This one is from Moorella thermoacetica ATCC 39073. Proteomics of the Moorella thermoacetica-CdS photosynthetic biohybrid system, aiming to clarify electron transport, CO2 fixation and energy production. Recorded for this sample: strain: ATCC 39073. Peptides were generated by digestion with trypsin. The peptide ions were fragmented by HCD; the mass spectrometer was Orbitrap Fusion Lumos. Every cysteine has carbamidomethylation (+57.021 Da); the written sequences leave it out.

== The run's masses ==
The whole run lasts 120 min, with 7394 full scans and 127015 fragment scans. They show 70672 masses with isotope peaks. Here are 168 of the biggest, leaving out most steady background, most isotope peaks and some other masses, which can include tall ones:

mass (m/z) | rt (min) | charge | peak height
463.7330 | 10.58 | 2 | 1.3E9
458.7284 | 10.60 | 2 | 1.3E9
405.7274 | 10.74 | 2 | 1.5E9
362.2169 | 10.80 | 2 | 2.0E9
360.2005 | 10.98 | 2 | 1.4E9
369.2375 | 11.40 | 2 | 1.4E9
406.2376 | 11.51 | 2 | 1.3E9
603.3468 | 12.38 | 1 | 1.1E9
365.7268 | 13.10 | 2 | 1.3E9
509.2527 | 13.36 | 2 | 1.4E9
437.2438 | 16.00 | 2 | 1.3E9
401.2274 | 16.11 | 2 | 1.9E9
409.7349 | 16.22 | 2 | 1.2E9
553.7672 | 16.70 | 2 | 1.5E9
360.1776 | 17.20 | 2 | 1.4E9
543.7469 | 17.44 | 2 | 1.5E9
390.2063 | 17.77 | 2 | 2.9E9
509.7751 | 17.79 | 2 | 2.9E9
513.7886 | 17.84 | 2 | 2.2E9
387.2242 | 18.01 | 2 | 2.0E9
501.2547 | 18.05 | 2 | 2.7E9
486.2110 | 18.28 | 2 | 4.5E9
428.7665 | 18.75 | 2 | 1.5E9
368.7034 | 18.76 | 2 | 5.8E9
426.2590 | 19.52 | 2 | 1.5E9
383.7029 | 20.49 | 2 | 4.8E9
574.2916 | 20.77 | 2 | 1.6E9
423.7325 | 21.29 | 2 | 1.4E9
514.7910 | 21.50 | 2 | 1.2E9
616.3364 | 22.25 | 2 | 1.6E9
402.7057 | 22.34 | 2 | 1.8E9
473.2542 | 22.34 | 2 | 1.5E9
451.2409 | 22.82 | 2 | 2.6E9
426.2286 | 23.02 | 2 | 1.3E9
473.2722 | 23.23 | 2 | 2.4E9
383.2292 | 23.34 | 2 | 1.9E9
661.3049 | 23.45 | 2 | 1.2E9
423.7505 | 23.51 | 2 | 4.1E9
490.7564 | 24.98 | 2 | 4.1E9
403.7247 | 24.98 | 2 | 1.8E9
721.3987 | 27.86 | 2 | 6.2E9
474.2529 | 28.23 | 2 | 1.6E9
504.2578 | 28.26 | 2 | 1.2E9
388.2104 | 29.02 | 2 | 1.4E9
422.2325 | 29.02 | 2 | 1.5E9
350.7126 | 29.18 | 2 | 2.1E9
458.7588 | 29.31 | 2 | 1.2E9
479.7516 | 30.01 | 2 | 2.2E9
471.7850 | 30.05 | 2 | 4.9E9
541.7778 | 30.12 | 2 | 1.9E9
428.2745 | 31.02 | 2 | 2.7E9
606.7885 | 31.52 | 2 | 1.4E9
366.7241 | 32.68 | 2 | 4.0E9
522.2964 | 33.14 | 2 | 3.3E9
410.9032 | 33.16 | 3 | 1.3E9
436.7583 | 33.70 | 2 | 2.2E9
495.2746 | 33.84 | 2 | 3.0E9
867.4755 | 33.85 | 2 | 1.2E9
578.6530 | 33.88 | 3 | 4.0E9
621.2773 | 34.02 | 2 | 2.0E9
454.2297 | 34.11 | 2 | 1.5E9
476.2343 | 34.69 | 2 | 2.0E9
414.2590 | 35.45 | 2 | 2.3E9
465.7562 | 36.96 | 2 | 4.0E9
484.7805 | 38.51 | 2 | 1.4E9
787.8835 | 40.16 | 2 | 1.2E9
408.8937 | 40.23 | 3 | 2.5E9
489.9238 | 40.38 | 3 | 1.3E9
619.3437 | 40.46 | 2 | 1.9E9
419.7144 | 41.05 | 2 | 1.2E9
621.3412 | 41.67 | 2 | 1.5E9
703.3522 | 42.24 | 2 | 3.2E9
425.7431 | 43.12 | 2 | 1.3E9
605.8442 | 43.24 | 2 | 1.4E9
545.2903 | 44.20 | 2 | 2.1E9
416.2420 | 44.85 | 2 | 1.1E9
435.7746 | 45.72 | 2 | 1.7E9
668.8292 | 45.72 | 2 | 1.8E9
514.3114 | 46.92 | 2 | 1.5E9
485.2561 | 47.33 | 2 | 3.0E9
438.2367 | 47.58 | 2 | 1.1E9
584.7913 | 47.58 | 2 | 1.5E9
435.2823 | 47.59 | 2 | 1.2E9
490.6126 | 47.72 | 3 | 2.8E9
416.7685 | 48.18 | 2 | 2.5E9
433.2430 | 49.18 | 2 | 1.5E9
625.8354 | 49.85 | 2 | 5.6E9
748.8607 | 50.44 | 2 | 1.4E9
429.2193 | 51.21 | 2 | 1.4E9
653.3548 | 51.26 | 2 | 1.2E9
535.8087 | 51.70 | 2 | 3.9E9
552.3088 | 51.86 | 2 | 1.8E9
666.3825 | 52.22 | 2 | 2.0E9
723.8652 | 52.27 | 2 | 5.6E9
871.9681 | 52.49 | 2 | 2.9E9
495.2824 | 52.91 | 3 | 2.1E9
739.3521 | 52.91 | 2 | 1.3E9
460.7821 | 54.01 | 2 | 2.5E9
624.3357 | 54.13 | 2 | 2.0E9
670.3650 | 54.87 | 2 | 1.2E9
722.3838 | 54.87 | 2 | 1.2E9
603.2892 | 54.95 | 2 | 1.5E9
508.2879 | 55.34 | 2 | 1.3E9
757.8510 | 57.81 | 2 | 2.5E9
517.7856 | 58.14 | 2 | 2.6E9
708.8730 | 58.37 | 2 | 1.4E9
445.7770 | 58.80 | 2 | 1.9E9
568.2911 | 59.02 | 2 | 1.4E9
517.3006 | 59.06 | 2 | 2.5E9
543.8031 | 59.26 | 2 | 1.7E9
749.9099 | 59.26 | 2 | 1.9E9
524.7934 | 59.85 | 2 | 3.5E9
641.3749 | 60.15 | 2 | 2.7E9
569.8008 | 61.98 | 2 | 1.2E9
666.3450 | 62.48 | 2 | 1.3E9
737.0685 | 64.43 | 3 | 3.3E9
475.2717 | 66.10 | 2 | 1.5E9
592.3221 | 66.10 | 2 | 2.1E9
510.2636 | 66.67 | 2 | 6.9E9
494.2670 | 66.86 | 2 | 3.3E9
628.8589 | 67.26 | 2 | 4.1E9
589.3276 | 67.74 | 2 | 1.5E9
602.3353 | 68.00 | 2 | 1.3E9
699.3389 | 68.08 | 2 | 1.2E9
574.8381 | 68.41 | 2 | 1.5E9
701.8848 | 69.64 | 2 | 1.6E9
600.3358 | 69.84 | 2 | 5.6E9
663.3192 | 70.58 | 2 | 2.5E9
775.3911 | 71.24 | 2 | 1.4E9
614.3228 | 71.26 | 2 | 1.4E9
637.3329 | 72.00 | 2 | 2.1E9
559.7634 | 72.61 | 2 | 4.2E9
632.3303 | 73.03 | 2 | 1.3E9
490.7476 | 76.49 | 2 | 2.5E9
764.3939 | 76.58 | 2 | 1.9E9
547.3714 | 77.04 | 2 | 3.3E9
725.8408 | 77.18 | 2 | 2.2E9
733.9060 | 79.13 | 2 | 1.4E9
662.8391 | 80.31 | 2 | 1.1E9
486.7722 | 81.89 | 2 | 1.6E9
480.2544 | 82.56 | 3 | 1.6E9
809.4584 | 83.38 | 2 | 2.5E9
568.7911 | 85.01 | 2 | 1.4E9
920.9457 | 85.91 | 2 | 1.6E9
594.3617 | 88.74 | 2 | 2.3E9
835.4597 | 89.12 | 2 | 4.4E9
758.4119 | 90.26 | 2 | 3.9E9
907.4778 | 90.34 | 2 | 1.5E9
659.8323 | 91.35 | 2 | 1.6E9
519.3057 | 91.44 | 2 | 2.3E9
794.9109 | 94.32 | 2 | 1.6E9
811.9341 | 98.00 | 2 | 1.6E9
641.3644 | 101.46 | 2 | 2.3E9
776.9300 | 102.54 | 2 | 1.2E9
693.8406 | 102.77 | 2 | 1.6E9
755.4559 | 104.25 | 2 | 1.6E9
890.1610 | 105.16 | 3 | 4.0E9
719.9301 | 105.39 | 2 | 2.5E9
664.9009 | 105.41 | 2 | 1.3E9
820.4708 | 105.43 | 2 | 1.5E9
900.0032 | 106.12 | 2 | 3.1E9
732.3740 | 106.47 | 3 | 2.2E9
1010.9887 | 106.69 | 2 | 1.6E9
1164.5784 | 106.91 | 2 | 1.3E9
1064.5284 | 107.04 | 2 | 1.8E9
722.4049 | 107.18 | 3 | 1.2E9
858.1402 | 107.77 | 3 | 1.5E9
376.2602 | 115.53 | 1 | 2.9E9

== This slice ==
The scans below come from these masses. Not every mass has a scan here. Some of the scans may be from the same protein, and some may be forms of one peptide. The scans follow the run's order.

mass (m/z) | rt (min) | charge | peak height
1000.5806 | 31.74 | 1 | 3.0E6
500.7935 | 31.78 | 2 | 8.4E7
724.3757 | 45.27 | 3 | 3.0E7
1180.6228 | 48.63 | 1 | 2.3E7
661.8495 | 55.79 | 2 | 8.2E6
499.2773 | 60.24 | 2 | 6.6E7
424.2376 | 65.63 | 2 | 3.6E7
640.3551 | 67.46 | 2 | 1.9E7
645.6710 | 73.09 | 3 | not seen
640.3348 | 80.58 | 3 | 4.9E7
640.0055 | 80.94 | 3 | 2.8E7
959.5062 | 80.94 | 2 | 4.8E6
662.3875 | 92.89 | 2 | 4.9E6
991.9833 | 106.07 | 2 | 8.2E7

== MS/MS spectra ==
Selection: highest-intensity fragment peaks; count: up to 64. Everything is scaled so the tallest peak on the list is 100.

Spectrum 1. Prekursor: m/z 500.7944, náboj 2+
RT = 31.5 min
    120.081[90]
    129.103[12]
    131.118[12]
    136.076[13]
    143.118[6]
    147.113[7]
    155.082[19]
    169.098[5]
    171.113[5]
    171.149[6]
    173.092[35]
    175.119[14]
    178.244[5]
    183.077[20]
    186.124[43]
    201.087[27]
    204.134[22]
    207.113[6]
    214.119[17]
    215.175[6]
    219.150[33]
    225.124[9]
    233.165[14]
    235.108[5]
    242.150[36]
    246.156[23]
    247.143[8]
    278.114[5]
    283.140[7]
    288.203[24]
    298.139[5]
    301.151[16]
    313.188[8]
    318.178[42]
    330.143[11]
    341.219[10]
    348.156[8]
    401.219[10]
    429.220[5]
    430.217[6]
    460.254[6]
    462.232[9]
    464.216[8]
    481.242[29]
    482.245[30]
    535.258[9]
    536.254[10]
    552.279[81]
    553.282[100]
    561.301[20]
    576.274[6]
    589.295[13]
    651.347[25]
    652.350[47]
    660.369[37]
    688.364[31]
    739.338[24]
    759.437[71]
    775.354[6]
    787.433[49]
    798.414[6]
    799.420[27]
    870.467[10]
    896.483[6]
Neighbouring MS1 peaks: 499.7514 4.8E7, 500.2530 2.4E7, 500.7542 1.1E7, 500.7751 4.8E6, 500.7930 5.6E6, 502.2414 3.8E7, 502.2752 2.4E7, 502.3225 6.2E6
Leading candidate: LQVVVTDAR (0.99)
Source protein: DUF4380 domain-containing protein (Moth_2023, Q2RGX0)
Peak annotations: 175.119 y1, 225.124 b2-NH3, 242.150 b2, 246.156 y2, 341.219 b3, 462.232 y4, 561.301 y5, 660.369 y6, 759.437 y7, 870.467 y8-NH3
Apparently also in the isolation window: EAFVAYNGK (2+), giving 147.113 y1, 201.087 b2, 204.134 y2, 318.178 y3, 348.156 b3, 481.242 y4, 552.279 y5, 651.347 y6, 798.414 y7

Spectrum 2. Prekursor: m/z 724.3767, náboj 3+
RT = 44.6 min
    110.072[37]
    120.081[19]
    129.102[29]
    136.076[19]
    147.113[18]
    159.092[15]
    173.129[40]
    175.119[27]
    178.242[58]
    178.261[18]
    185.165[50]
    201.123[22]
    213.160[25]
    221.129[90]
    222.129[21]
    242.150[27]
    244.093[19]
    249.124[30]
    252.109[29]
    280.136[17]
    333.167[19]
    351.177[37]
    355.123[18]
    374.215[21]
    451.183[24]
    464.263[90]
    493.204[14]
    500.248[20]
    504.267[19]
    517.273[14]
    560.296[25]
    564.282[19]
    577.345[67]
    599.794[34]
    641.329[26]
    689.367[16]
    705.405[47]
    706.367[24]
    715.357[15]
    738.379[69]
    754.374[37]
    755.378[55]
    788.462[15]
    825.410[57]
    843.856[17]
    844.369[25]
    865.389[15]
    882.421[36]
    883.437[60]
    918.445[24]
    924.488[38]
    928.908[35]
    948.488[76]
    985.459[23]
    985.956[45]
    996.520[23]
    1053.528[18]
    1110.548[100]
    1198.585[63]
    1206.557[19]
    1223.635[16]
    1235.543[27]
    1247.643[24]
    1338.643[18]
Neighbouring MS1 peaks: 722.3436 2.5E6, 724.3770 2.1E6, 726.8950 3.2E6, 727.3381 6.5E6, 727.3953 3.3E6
Leading candidate: HNVILQQDLGEVSPHEEVK (0.99)
Source protein: DUF4380 domain-containing protein (Moth_2023, Q2RGX0)
Peak annotations: 110.072 H immonium, 129.102 y1-H2O, 147.113 y1, 252.109 b2, 333.167 b3-H2O, 351.177 b3, 464.263 b4, 493.204 int. PHEE, 504.267 y4, 577.345 b5, 641.329 y5, 705.405 b6, 738.379 y6, 825.410 y7, 924.488 y8, 948.488 b8, 1053.528 y9, 1110.548 y10, 1223.635 y11, 1247.643 b11, 1338.643 y12
Apparently also in the isolation window: TFSDIQGHWAQR (2+), giving 175.119 y1, 249.124 b2, 374.215 y3, 451.183 b4, 560.296 y4, 754.374 y6

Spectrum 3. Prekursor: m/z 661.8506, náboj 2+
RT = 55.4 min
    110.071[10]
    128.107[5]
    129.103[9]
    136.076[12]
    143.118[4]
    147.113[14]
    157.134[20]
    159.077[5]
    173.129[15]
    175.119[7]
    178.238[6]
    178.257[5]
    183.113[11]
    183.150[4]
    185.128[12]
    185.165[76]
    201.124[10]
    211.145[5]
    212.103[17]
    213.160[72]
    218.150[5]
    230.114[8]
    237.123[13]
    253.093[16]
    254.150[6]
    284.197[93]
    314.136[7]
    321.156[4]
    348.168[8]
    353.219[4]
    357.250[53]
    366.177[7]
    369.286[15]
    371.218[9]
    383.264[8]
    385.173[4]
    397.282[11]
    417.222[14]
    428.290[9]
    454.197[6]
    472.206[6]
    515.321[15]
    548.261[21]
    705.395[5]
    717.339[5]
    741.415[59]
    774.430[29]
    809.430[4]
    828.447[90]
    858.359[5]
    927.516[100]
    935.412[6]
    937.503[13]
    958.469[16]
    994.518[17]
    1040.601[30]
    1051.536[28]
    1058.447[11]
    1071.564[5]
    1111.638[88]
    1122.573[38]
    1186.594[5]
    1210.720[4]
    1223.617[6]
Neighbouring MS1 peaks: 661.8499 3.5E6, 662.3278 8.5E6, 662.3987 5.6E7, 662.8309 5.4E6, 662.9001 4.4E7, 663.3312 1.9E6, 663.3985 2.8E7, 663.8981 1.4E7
Leading candidate: VTAGGYIIMGGGAR (0.99)
Source protein: DUF4380 domain-containing protein (Moth_2023, Q2RGX0)
Peak annotations: 136.076 Y immonium, 173.129 a2, 175.119 y1, 183.113 b2-H2O, 201.124 b2, 254.150 b3-H2O, 417.222 y5, 548.261 y6, 774.430 y8, 937.503 y9, 994.518 y10, 1051.536 y11, 1122.573 y12, 1223.617 y13
Apparently also in the isolation window: IVAIVSPESAPIK (2+), giving 147.113 y1, 213.160 b2, 284.197 b3, 357.250 y3, 397.282 b4, 428.290 y4, 515.321 y5, 741.415 y7, 828.447 y8, 927.516 y9, 1040.601 y10, 1111.638 y11

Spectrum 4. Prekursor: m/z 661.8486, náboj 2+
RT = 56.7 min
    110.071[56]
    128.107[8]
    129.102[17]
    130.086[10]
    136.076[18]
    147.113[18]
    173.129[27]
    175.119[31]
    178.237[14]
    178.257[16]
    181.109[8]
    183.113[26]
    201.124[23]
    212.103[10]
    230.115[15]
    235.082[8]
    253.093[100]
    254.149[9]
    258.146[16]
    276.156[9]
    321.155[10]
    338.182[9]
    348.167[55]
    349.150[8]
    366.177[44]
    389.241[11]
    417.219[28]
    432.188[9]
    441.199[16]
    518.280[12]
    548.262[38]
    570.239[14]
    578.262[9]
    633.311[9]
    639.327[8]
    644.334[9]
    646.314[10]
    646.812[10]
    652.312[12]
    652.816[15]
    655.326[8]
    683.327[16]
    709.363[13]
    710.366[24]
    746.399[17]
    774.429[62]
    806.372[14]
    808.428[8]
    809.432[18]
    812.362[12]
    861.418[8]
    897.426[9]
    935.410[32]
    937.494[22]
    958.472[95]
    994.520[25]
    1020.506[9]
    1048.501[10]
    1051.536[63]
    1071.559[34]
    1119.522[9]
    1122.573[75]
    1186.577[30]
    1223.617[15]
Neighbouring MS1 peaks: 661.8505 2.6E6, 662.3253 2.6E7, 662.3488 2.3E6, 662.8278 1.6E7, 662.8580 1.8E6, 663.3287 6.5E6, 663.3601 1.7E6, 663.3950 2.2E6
Same precursor as scan 3. Recurring here: that scan's y5, y6, y8, y9, y10, y11, y12 and y13.
Leading candidate: VTAGGYIIMGGGAR (0.99)
Source protein: DUF4380 domain-containing protein (Moth_2023, Q2RGX0)
Peak annotations: 136.076 Y immonium, 173.129 a2, 175.119 y1, 183.113 b2-H2O, 201.124 b2, 212.103 int. TAG-H2O, 230.115 int. TAG, 254.149 b3-H2O, 349.150 int. AGGY, 417.219 y5, 548.262 y6, 644.334 b7-H2O, 774.429 y8, 937.494 y9, 994.520 y10, 1051.536 y11, 1122.573 y12, 1223.617 y13
Apparently also in the isolation window: HDIPDLDELEK (2+), giving 147.113 y1, 253.093 b2, 276.156 y2, 366.177 b3, 389.241 y3, 518.280 y4, 633.311 y5, 746.399 y6, 806.372 b7, 861.418 y7, 935.410 b8, 958.472 y8, 1048.501 b9, 1071.559 y9, 1186.577 y10

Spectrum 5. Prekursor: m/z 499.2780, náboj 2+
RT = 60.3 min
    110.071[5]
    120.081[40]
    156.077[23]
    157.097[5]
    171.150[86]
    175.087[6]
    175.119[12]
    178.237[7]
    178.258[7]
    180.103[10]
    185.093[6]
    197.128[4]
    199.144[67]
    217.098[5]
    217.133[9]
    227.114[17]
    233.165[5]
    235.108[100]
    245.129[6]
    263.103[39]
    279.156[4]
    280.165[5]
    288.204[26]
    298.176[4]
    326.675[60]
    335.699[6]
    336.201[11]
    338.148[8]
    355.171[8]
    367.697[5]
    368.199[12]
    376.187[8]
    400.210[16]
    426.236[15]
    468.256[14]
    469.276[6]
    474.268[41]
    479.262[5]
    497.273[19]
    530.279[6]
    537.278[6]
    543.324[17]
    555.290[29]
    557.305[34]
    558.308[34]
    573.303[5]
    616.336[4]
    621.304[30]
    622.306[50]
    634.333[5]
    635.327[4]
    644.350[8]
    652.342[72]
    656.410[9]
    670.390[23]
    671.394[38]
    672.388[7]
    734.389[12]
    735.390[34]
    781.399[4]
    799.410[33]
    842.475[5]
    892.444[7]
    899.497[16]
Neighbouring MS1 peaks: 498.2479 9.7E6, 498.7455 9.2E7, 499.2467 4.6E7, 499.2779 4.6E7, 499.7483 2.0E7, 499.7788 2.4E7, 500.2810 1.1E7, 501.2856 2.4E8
Leading candidate: VVFPSLQAH (0.99)
Source protein: DUF4380 domain-containing protein (Moth_2023, Q2RGX0)
Peak annotations: 110.071 H immonium, 120.081 F immonium, 156.077 y1, 157.097 int. PS-CO, 171.150 a2, 185.093 int. PS, 199.144 b2, 217.133 int. FP-CO, 227.114 y2, 245.129 int. FP, 280.165 int. PSL-H2O, 298.176 int. PSL, 326.675 y6²⁺, 338.148 y3-NH3, 355.171 y3, 400.210 y7²⁺, 426.236 int. PSLQ, 468.256 y4, 497.273 int. PSLQA, 537.278 y5-H2O, 555.290 y5, 634.333 y6-H2O, 652.342 y6, 781.399 y7-H2O, 799.410 y7, 842.475 b8

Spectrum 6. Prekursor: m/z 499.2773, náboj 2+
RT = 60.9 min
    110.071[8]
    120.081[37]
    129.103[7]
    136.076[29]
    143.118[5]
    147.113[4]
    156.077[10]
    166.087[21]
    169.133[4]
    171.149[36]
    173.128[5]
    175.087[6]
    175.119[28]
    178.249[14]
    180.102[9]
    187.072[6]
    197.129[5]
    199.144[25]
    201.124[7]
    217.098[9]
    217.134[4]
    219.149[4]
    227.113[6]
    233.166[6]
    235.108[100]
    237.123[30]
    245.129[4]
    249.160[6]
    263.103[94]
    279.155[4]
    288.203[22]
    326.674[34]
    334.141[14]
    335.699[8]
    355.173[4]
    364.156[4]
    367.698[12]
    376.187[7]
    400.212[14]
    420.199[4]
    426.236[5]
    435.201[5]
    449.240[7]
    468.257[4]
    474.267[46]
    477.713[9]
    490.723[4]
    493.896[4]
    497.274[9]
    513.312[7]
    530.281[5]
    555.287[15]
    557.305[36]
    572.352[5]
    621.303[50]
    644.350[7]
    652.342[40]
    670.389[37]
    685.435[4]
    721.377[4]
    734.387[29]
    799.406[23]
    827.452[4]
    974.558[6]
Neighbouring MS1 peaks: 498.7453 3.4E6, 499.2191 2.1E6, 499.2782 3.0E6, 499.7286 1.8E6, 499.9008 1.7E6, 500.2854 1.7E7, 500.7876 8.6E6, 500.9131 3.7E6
The same precursor as scan 5. Recurring here: that scan's y2, y3, y4, y5, y6, y6²⁺, y7 and y7²⁺.
Leading candidate: VVFPSLQAH (0.99)
Source protein: DUF4380 domain-containing protein (Moth_2023, Q2RGX0)
Peak annotations: 110.071 H immonium, 120.081 F immonium, 156.077 y1, 171.149 a2, 199.144 b2, 227.113 y2, 326.674 y6²⁺, 355.173 y3, 400.212 y7²⁺, 426.236 int. PSLQ, 468.257 y4, 497.274 int. PSLQA, 555.287 y5, 652.342 y6, 799.406 y7

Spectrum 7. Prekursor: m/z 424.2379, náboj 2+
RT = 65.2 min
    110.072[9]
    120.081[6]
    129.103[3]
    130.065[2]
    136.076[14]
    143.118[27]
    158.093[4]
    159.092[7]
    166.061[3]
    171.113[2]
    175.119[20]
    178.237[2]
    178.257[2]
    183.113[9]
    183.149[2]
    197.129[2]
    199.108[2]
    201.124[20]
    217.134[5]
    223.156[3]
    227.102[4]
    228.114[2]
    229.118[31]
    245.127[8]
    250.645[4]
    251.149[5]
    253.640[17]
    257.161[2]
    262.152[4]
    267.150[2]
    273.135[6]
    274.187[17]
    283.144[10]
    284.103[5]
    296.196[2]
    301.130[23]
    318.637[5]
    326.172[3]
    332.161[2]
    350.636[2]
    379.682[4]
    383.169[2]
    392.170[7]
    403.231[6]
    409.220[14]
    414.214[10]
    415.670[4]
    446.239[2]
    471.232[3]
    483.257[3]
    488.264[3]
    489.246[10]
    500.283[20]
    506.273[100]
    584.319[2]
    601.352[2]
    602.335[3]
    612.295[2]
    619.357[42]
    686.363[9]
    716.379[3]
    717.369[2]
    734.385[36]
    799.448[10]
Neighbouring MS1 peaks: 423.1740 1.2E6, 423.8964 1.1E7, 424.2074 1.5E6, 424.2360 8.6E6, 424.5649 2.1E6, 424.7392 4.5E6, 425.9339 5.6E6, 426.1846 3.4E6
Leading candidate: IDLPFSR (0.99)
Source protein: DUF4380 domain-containing protein (Moth_2023, Q2RGX0)
Peak annotations: 120.081 F immonium, 158.093 y1-NH3, 175.119 y1, 201.124 a2, 229.118 b2, 245.127 y2-NH3, 253.640 y4²⁺, 262.152 y2, 326.172 int. DLP, 332.161 int. PFS, 409.220 y3, 488.264 y4-H2O, 489.246 y4-NH3, 506.273 y4, 601.352 y5-H2O, 602.335 y5-NH3, 619.357 y5, 716.379 y6-H2O, 734.385 y6
Apparently also in the isolation window: GIYHLWPEVR (3+), giving 171.113 b2, 274.187 y2, 403.231 y3, 471.232 b4, 500.283 y4, 584.319 b5, 686.363 y5, 799.448 y6

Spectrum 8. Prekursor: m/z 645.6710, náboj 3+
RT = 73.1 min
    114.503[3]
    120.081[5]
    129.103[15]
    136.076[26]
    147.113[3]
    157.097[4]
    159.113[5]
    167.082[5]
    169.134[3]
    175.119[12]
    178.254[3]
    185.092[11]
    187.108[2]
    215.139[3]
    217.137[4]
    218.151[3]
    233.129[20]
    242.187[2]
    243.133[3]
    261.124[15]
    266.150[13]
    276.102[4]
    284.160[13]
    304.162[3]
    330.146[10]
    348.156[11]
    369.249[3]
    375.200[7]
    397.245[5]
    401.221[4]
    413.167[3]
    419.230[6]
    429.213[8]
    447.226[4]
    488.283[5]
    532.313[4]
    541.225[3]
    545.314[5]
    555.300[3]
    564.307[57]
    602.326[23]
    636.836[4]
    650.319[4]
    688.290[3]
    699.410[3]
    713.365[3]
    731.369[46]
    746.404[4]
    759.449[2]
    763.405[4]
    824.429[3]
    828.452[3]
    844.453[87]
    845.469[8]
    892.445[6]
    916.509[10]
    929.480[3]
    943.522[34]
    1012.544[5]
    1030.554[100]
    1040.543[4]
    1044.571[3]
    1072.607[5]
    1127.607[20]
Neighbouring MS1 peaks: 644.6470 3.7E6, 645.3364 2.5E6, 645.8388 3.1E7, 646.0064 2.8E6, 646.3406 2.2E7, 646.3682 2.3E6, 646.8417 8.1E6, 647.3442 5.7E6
Leading candidate: LKPGEEQFLELEM(+15.99)GVAK at M+1 (0.80)
Source protein: DUF4380 domain-containing protein (Moth_2023, Q2RGX0), if the peptide is right
Peak annotations: 120.081 F immonium, 129.103 y1-H2O, 147.113 y1, 159.113 y3²⁺, 218.151 y2, 242.187 b2, 650.319 y6, 699.410 y7-CH4SO, 763.405 y7, 828.452 y8-CH4SO, 892.445 y8, 929.480 b8

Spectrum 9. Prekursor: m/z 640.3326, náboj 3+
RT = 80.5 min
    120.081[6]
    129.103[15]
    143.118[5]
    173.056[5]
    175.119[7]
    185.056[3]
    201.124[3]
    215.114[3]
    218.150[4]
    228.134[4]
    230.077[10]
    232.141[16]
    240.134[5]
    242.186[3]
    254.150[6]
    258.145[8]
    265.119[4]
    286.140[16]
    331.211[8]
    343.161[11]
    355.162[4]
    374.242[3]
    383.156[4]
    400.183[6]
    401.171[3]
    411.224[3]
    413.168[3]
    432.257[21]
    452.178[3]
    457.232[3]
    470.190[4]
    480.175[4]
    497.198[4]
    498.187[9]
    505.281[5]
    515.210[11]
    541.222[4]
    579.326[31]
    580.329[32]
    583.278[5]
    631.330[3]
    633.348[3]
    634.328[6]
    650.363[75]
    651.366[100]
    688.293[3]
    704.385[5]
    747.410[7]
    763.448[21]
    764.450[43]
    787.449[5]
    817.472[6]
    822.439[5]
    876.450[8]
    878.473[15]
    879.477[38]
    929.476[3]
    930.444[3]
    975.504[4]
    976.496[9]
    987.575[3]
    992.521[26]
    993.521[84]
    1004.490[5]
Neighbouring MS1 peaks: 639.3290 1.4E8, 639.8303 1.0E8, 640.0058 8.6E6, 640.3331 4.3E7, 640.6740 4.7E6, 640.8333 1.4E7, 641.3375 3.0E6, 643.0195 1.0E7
Leading candidate: LKPGEEQ(+0.98)FLELEMGVAK (0.75); or LKPGEEQFLELEMGVAK at M+1 (0.10)
Source protein: DUF4380 domain-containing protein (Moth_2023, Q2RGX0)
Peak annotations, assuming the first: 120.081 F immonium, 129.103 y1-H2O, 201.124 y2-NH3, 218.150 y2, 242.186 b2, 254.150 b5-H2O²⁺, 374.242 y4, 505.281 y5, 634.328 y6, 747.410 y7, 876.450 y8

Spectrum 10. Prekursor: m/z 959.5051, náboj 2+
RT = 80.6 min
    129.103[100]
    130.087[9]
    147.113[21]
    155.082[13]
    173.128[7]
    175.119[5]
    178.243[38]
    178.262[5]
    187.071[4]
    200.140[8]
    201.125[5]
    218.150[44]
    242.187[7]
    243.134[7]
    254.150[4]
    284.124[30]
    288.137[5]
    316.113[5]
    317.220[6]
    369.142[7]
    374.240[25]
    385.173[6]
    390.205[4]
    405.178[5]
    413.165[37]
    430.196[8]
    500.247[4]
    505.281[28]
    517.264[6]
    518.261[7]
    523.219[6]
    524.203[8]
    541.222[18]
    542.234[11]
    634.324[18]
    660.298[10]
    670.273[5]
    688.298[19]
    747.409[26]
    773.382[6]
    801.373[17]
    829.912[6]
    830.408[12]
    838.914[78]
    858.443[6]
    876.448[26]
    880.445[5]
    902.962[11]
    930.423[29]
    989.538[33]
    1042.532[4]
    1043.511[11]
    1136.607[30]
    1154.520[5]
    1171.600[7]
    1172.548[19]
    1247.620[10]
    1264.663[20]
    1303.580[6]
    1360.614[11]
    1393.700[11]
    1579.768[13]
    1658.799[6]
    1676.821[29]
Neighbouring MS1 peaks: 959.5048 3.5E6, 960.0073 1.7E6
Leading candidate: LKPGEEQFLELEMGVAK (0.99)
Source protein: DUF4380 domain-containing protein (Moth_2023, Q2RGX0)
Peak annotations: 129.103 y1-H2O, 130.087 y1-NH3, 147.113 y1, 155.082 int. PG, 187.071 int. GE, 200.140 y2-H2O, 201.125 y2-NH3, 218.150 y2, 242.187 b2, 243.134 int. LE, 284.124 int. PGE, 288.137 int. MGV, 316.113 int. GEE, 317.220 y3, 374.240 y4, 390.205 int. FLE, 405.178 int. EQF, 413.165 int. PGEE, 505.281 y5, 518.261 int. EQFL, 541.222 int. PGEEQ, 634.324 y6, 688.298 int. PGEEQF, 747.409 y7, 829.912 y15-H2O²⁺, 830.408 y15-NH3²⁺, 838.914 y15²⁺, 858.443 y8-H2O, 876.448 y8, 902.962 y16²⁺, 989.538 y9, 1136.607 y10, 1171.600 b10, 1264.663 y11, 1393.700 y12, 1579.768 y14, 1658.799 y15-H2O, 1676.821 y15

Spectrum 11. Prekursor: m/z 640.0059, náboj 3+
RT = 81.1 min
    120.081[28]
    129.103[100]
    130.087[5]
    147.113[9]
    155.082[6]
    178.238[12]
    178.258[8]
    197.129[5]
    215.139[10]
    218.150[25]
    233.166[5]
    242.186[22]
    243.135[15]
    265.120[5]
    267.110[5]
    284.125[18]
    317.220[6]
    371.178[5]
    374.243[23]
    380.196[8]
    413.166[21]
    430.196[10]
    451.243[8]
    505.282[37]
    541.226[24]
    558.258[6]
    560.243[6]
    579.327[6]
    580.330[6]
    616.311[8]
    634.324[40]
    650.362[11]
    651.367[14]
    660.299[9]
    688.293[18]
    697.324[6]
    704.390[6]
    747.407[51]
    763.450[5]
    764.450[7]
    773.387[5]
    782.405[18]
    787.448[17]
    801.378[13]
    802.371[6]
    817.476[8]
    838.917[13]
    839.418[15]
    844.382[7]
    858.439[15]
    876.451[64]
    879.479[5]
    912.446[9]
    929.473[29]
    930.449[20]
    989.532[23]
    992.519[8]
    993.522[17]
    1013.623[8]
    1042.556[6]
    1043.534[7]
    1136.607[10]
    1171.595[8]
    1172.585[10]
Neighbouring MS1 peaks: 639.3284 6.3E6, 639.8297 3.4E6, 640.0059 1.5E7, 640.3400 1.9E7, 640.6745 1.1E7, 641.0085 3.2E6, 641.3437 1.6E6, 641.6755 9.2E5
Same neutral mass as scan 10, in a different charge state. Recurring here: scan 10's y4, y5, y6, y7, y8, y9, y10 and y15²⁺.
Leading candidate: LKPGEEQFLELEMGVAK (0.99)
Source protein: DUF4380 domain-containing protein (Moth_2023, Q2RGX0)
Peak annotations: 120.081 F immonium, 129.103 y1-H2O, 130.087 y1-NH3, 147.113 y1, 155.082 int. PG, 215.139 int. LE-CO, 218.150 y2, 242.186 b2, 243.135 int. LE, 284.125 int. PGE, 317.220 y3, 374.243 y4, 413.166 int. PGEE, 505.282 y5, 541.226 int. PGEEQ, 616.311 y6-H2O, 634.324 y6, 688.293 int. PGEEQF, 747.407 y7, 782.405 b7, 838.917 y15²⁺, 839.418 y15²⁺ 13C, 858.439 y8-H2O, 876.451 y8, 912.446 b8-NH3, 929.473 b8, 989.532 y9, 1042.556 b9, 1136.607 y10, 1171.595 b10
Apparently also in the isolation window: DGINDIAFTVGR (2+), giving 579.327 y5, 650.362 y6, 763.450 y7, 992.519 y9

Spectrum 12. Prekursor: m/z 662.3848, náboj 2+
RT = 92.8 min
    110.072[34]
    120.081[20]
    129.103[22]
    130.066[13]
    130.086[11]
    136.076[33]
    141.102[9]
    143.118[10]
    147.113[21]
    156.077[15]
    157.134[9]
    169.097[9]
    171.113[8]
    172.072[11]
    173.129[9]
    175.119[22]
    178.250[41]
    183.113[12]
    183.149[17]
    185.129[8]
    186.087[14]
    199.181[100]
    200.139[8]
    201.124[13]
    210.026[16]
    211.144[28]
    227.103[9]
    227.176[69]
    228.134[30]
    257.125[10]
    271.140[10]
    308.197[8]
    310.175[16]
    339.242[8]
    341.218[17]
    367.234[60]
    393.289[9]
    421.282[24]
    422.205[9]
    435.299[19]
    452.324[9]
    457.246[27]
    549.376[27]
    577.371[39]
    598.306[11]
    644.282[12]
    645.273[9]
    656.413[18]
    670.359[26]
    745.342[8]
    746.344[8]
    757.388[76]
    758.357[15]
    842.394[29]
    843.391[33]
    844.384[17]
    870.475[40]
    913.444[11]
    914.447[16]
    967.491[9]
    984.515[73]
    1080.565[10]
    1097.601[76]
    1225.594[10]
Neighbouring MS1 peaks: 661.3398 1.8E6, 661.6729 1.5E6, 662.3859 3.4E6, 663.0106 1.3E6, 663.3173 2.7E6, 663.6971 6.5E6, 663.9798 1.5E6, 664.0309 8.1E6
Leading candidate: LIINLSGGVFYK (0.99)
Source protein: DUF4380 domain-containing protein (Moth_2023, Q2RGX0)
Peak annotations: 120.081 F immonium, 129.103 y1-H2O, 130.086 y1-NH3, 136.076 Y immonium, 147.113 y1, 173.129 int. LS-CO, 183.113 int. LS-H2O, 199.181 a2, 200.139 int. IN-CO, 201.124 int. LS, 227.176 b2, 228.134 int. IN, 310.175 y2, 341.218 int. IIN, 457.246 y3, 549.376 b5-H2O, 670.359 y6, 757.388 y7, 870.475 y8, 967.491 y9-NH3, 984.515 y9, 1080.565 y10-NH3, 1097.601 y10

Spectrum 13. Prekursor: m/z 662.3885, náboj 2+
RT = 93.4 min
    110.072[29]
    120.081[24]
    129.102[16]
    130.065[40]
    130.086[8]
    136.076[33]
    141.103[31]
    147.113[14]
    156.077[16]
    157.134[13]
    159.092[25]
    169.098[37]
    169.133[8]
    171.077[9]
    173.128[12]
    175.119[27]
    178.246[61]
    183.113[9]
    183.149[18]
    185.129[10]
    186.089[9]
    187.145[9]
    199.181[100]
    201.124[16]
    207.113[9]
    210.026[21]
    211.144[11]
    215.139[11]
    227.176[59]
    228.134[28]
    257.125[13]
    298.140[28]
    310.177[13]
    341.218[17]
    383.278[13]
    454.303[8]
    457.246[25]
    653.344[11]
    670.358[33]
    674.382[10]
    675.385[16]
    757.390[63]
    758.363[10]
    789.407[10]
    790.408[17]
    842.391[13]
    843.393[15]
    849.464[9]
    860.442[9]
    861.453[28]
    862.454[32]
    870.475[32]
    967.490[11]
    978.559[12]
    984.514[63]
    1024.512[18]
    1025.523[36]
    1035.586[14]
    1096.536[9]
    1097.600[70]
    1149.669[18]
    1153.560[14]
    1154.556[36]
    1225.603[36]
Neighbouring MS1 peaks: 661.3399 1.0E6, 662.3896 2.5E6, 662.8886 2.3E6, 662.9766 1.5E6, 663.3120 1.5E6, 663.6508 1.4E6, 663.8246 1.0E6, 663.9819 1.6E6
Same precursor as scan 12. Shared peaks include scan 12's y1, y2, y3, y6, y7, y8, y9 and y10.
Leading candidate: LIINLSGGVFYK (0.99)
Source protein: DUF4380 domain-containing protein (Moth_2023, Q2RGX0)
Peak annotations: 120.081 F immonium, 129.102 y1-H2O, 130.086 y1-NH3, 136.076 Y immonium, 147.113 y1, 199.181 a2, 227.176 b2, 310.177 y2, 341.218 int. IIN, 454.303 b4, 457.246 y3, 670.358 y6, 757.390 y7, 870.475 y8, 967.490 y9-NH3, 984.514 y9, 1097.600 y10

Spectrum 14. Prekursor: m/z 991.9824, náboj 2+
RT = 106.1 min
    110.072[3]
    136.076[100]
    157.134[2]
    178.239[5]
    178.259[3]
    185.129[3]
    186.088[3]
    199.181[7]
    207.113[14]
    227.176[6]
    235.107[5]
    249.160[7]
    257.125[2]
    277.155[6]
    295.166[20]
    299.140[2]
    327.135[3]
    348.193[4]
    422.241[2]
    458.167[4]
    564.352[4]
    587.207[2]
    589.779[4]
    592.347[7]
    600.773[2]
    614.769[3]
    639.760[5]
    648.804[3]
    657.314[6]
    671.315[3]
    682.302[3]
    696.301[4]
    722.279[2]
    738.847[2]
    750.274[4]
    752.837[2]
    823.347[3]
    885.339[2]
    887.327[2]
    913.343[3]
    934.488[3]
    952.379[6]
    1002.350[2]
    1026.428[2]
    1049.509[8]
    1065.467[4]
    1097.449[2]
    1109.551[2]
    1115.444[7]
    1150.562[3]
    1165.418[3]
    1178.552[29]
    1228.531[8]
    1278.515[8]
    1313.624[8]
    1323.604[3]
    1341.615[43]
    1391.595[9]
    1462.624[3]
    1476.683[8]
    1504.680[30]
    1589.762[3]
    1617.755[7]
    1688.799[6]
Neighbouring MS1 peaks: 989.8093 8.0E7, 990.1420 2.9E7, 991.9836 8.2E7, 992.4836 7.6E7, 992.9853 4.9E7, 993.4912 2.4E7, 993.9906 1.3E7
Leading candidate: LIIDHPGGMDEYYLAYL (0.99)
Source protein: DUF4380 domain-containing protein (Moth_2023, Q2RGX0)
Peak annotations: 110.072 H immonium, 136.076 Y immonium, 157.134 int. LA-CO, 185.129 int. LA, 199.181 a2, 207.113 int. AY-CO, 227.176 b2, 235.107 int. AY, 277.155 y2-H2O, 295.166 y2, 299.140 int. YY-CO, 327.135 int. YY, 348.193 y3-H2O, 564.352 a5, 589.779 b11²⁺, 592.347 b5, 671.315 b12²⁺, 752.837 b13²⁺, 934.488 b9, 1049.509 b10, 1150.562 a11, 1178.552 b11, 1313.624 a12, 1323.604 b12-H2O, 1341.615 b12, 1476.683 a13, 1504.680 b13, 1589.762 a14, 1617.755 b14, 1688.799 b15

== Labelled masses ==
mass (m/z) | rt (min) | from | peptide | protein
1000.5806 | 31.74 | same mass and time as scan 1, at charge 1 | LQVVVTDAR | DUF4380 domain-containing protein (Q2RGX0)
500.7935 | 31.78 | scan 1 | LQVVVTDAR | DUF4380 domain-containing protein (Q2RGX0)
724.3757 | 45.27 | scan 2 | HNVILQQDLGEVSPHEEVK | DUF4380 domain-containing protein (Q2RGX0)
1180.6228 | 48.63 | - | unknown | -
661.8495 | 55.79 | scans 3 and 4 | VTAGGYIIMGGGAR | DUF4380 domain-containing protein (Q2RGX0)
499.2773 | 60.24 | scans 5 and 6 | VVFPSLQAH | DUF4380 domain-containing protein (Q2RGX0)
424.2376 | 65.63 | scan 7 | IDLPFSR | DUF4380 domain-containing protein (Q2RGX0)
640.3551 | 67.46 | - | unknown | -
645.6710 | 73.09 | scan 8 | LKPGEEQFLELEM(+15.99)GVAK at M+1 (uncertain) | DUF4380 domain-containing protein (Q2RGX0), if the peptide is right
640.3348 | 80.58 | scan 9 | LKPGEEQ(+0.98)FLELEMGVAK (uncertain) | DUF4380 domain-containing protein (Q2RGX0)
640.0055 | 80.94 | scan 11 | LKPGEEQFLELEMGVAK | DUF4380 domain-containing protein (Q2RGX0)
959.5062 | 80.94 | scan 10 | LKPGEEQFLELEMGVAK | DUF4380 domain-containing protein (Q2RGX0)
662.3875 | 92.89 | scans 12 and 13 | LIINLSGGVFYK | DUF4380 domain-containing protein (Q2RGX0)
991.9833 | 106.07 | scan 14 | LIIDHPGGMDEYYLAYL | DUF4380 domain-containing protein (Q2RGX0)

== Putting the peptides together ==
- Scans 1, 2, 3, 4, 5, 6, 7, 9, 10, 11, 12, 13 and 14: 8 peptides of DUF4380 domain-containing protein (Moth_2023, Q2RGX0). These scans cover residues 309-325, 333-346, 352-363, 366-393 and 398-430 of its 430 residues. Scan 8 may belong here too.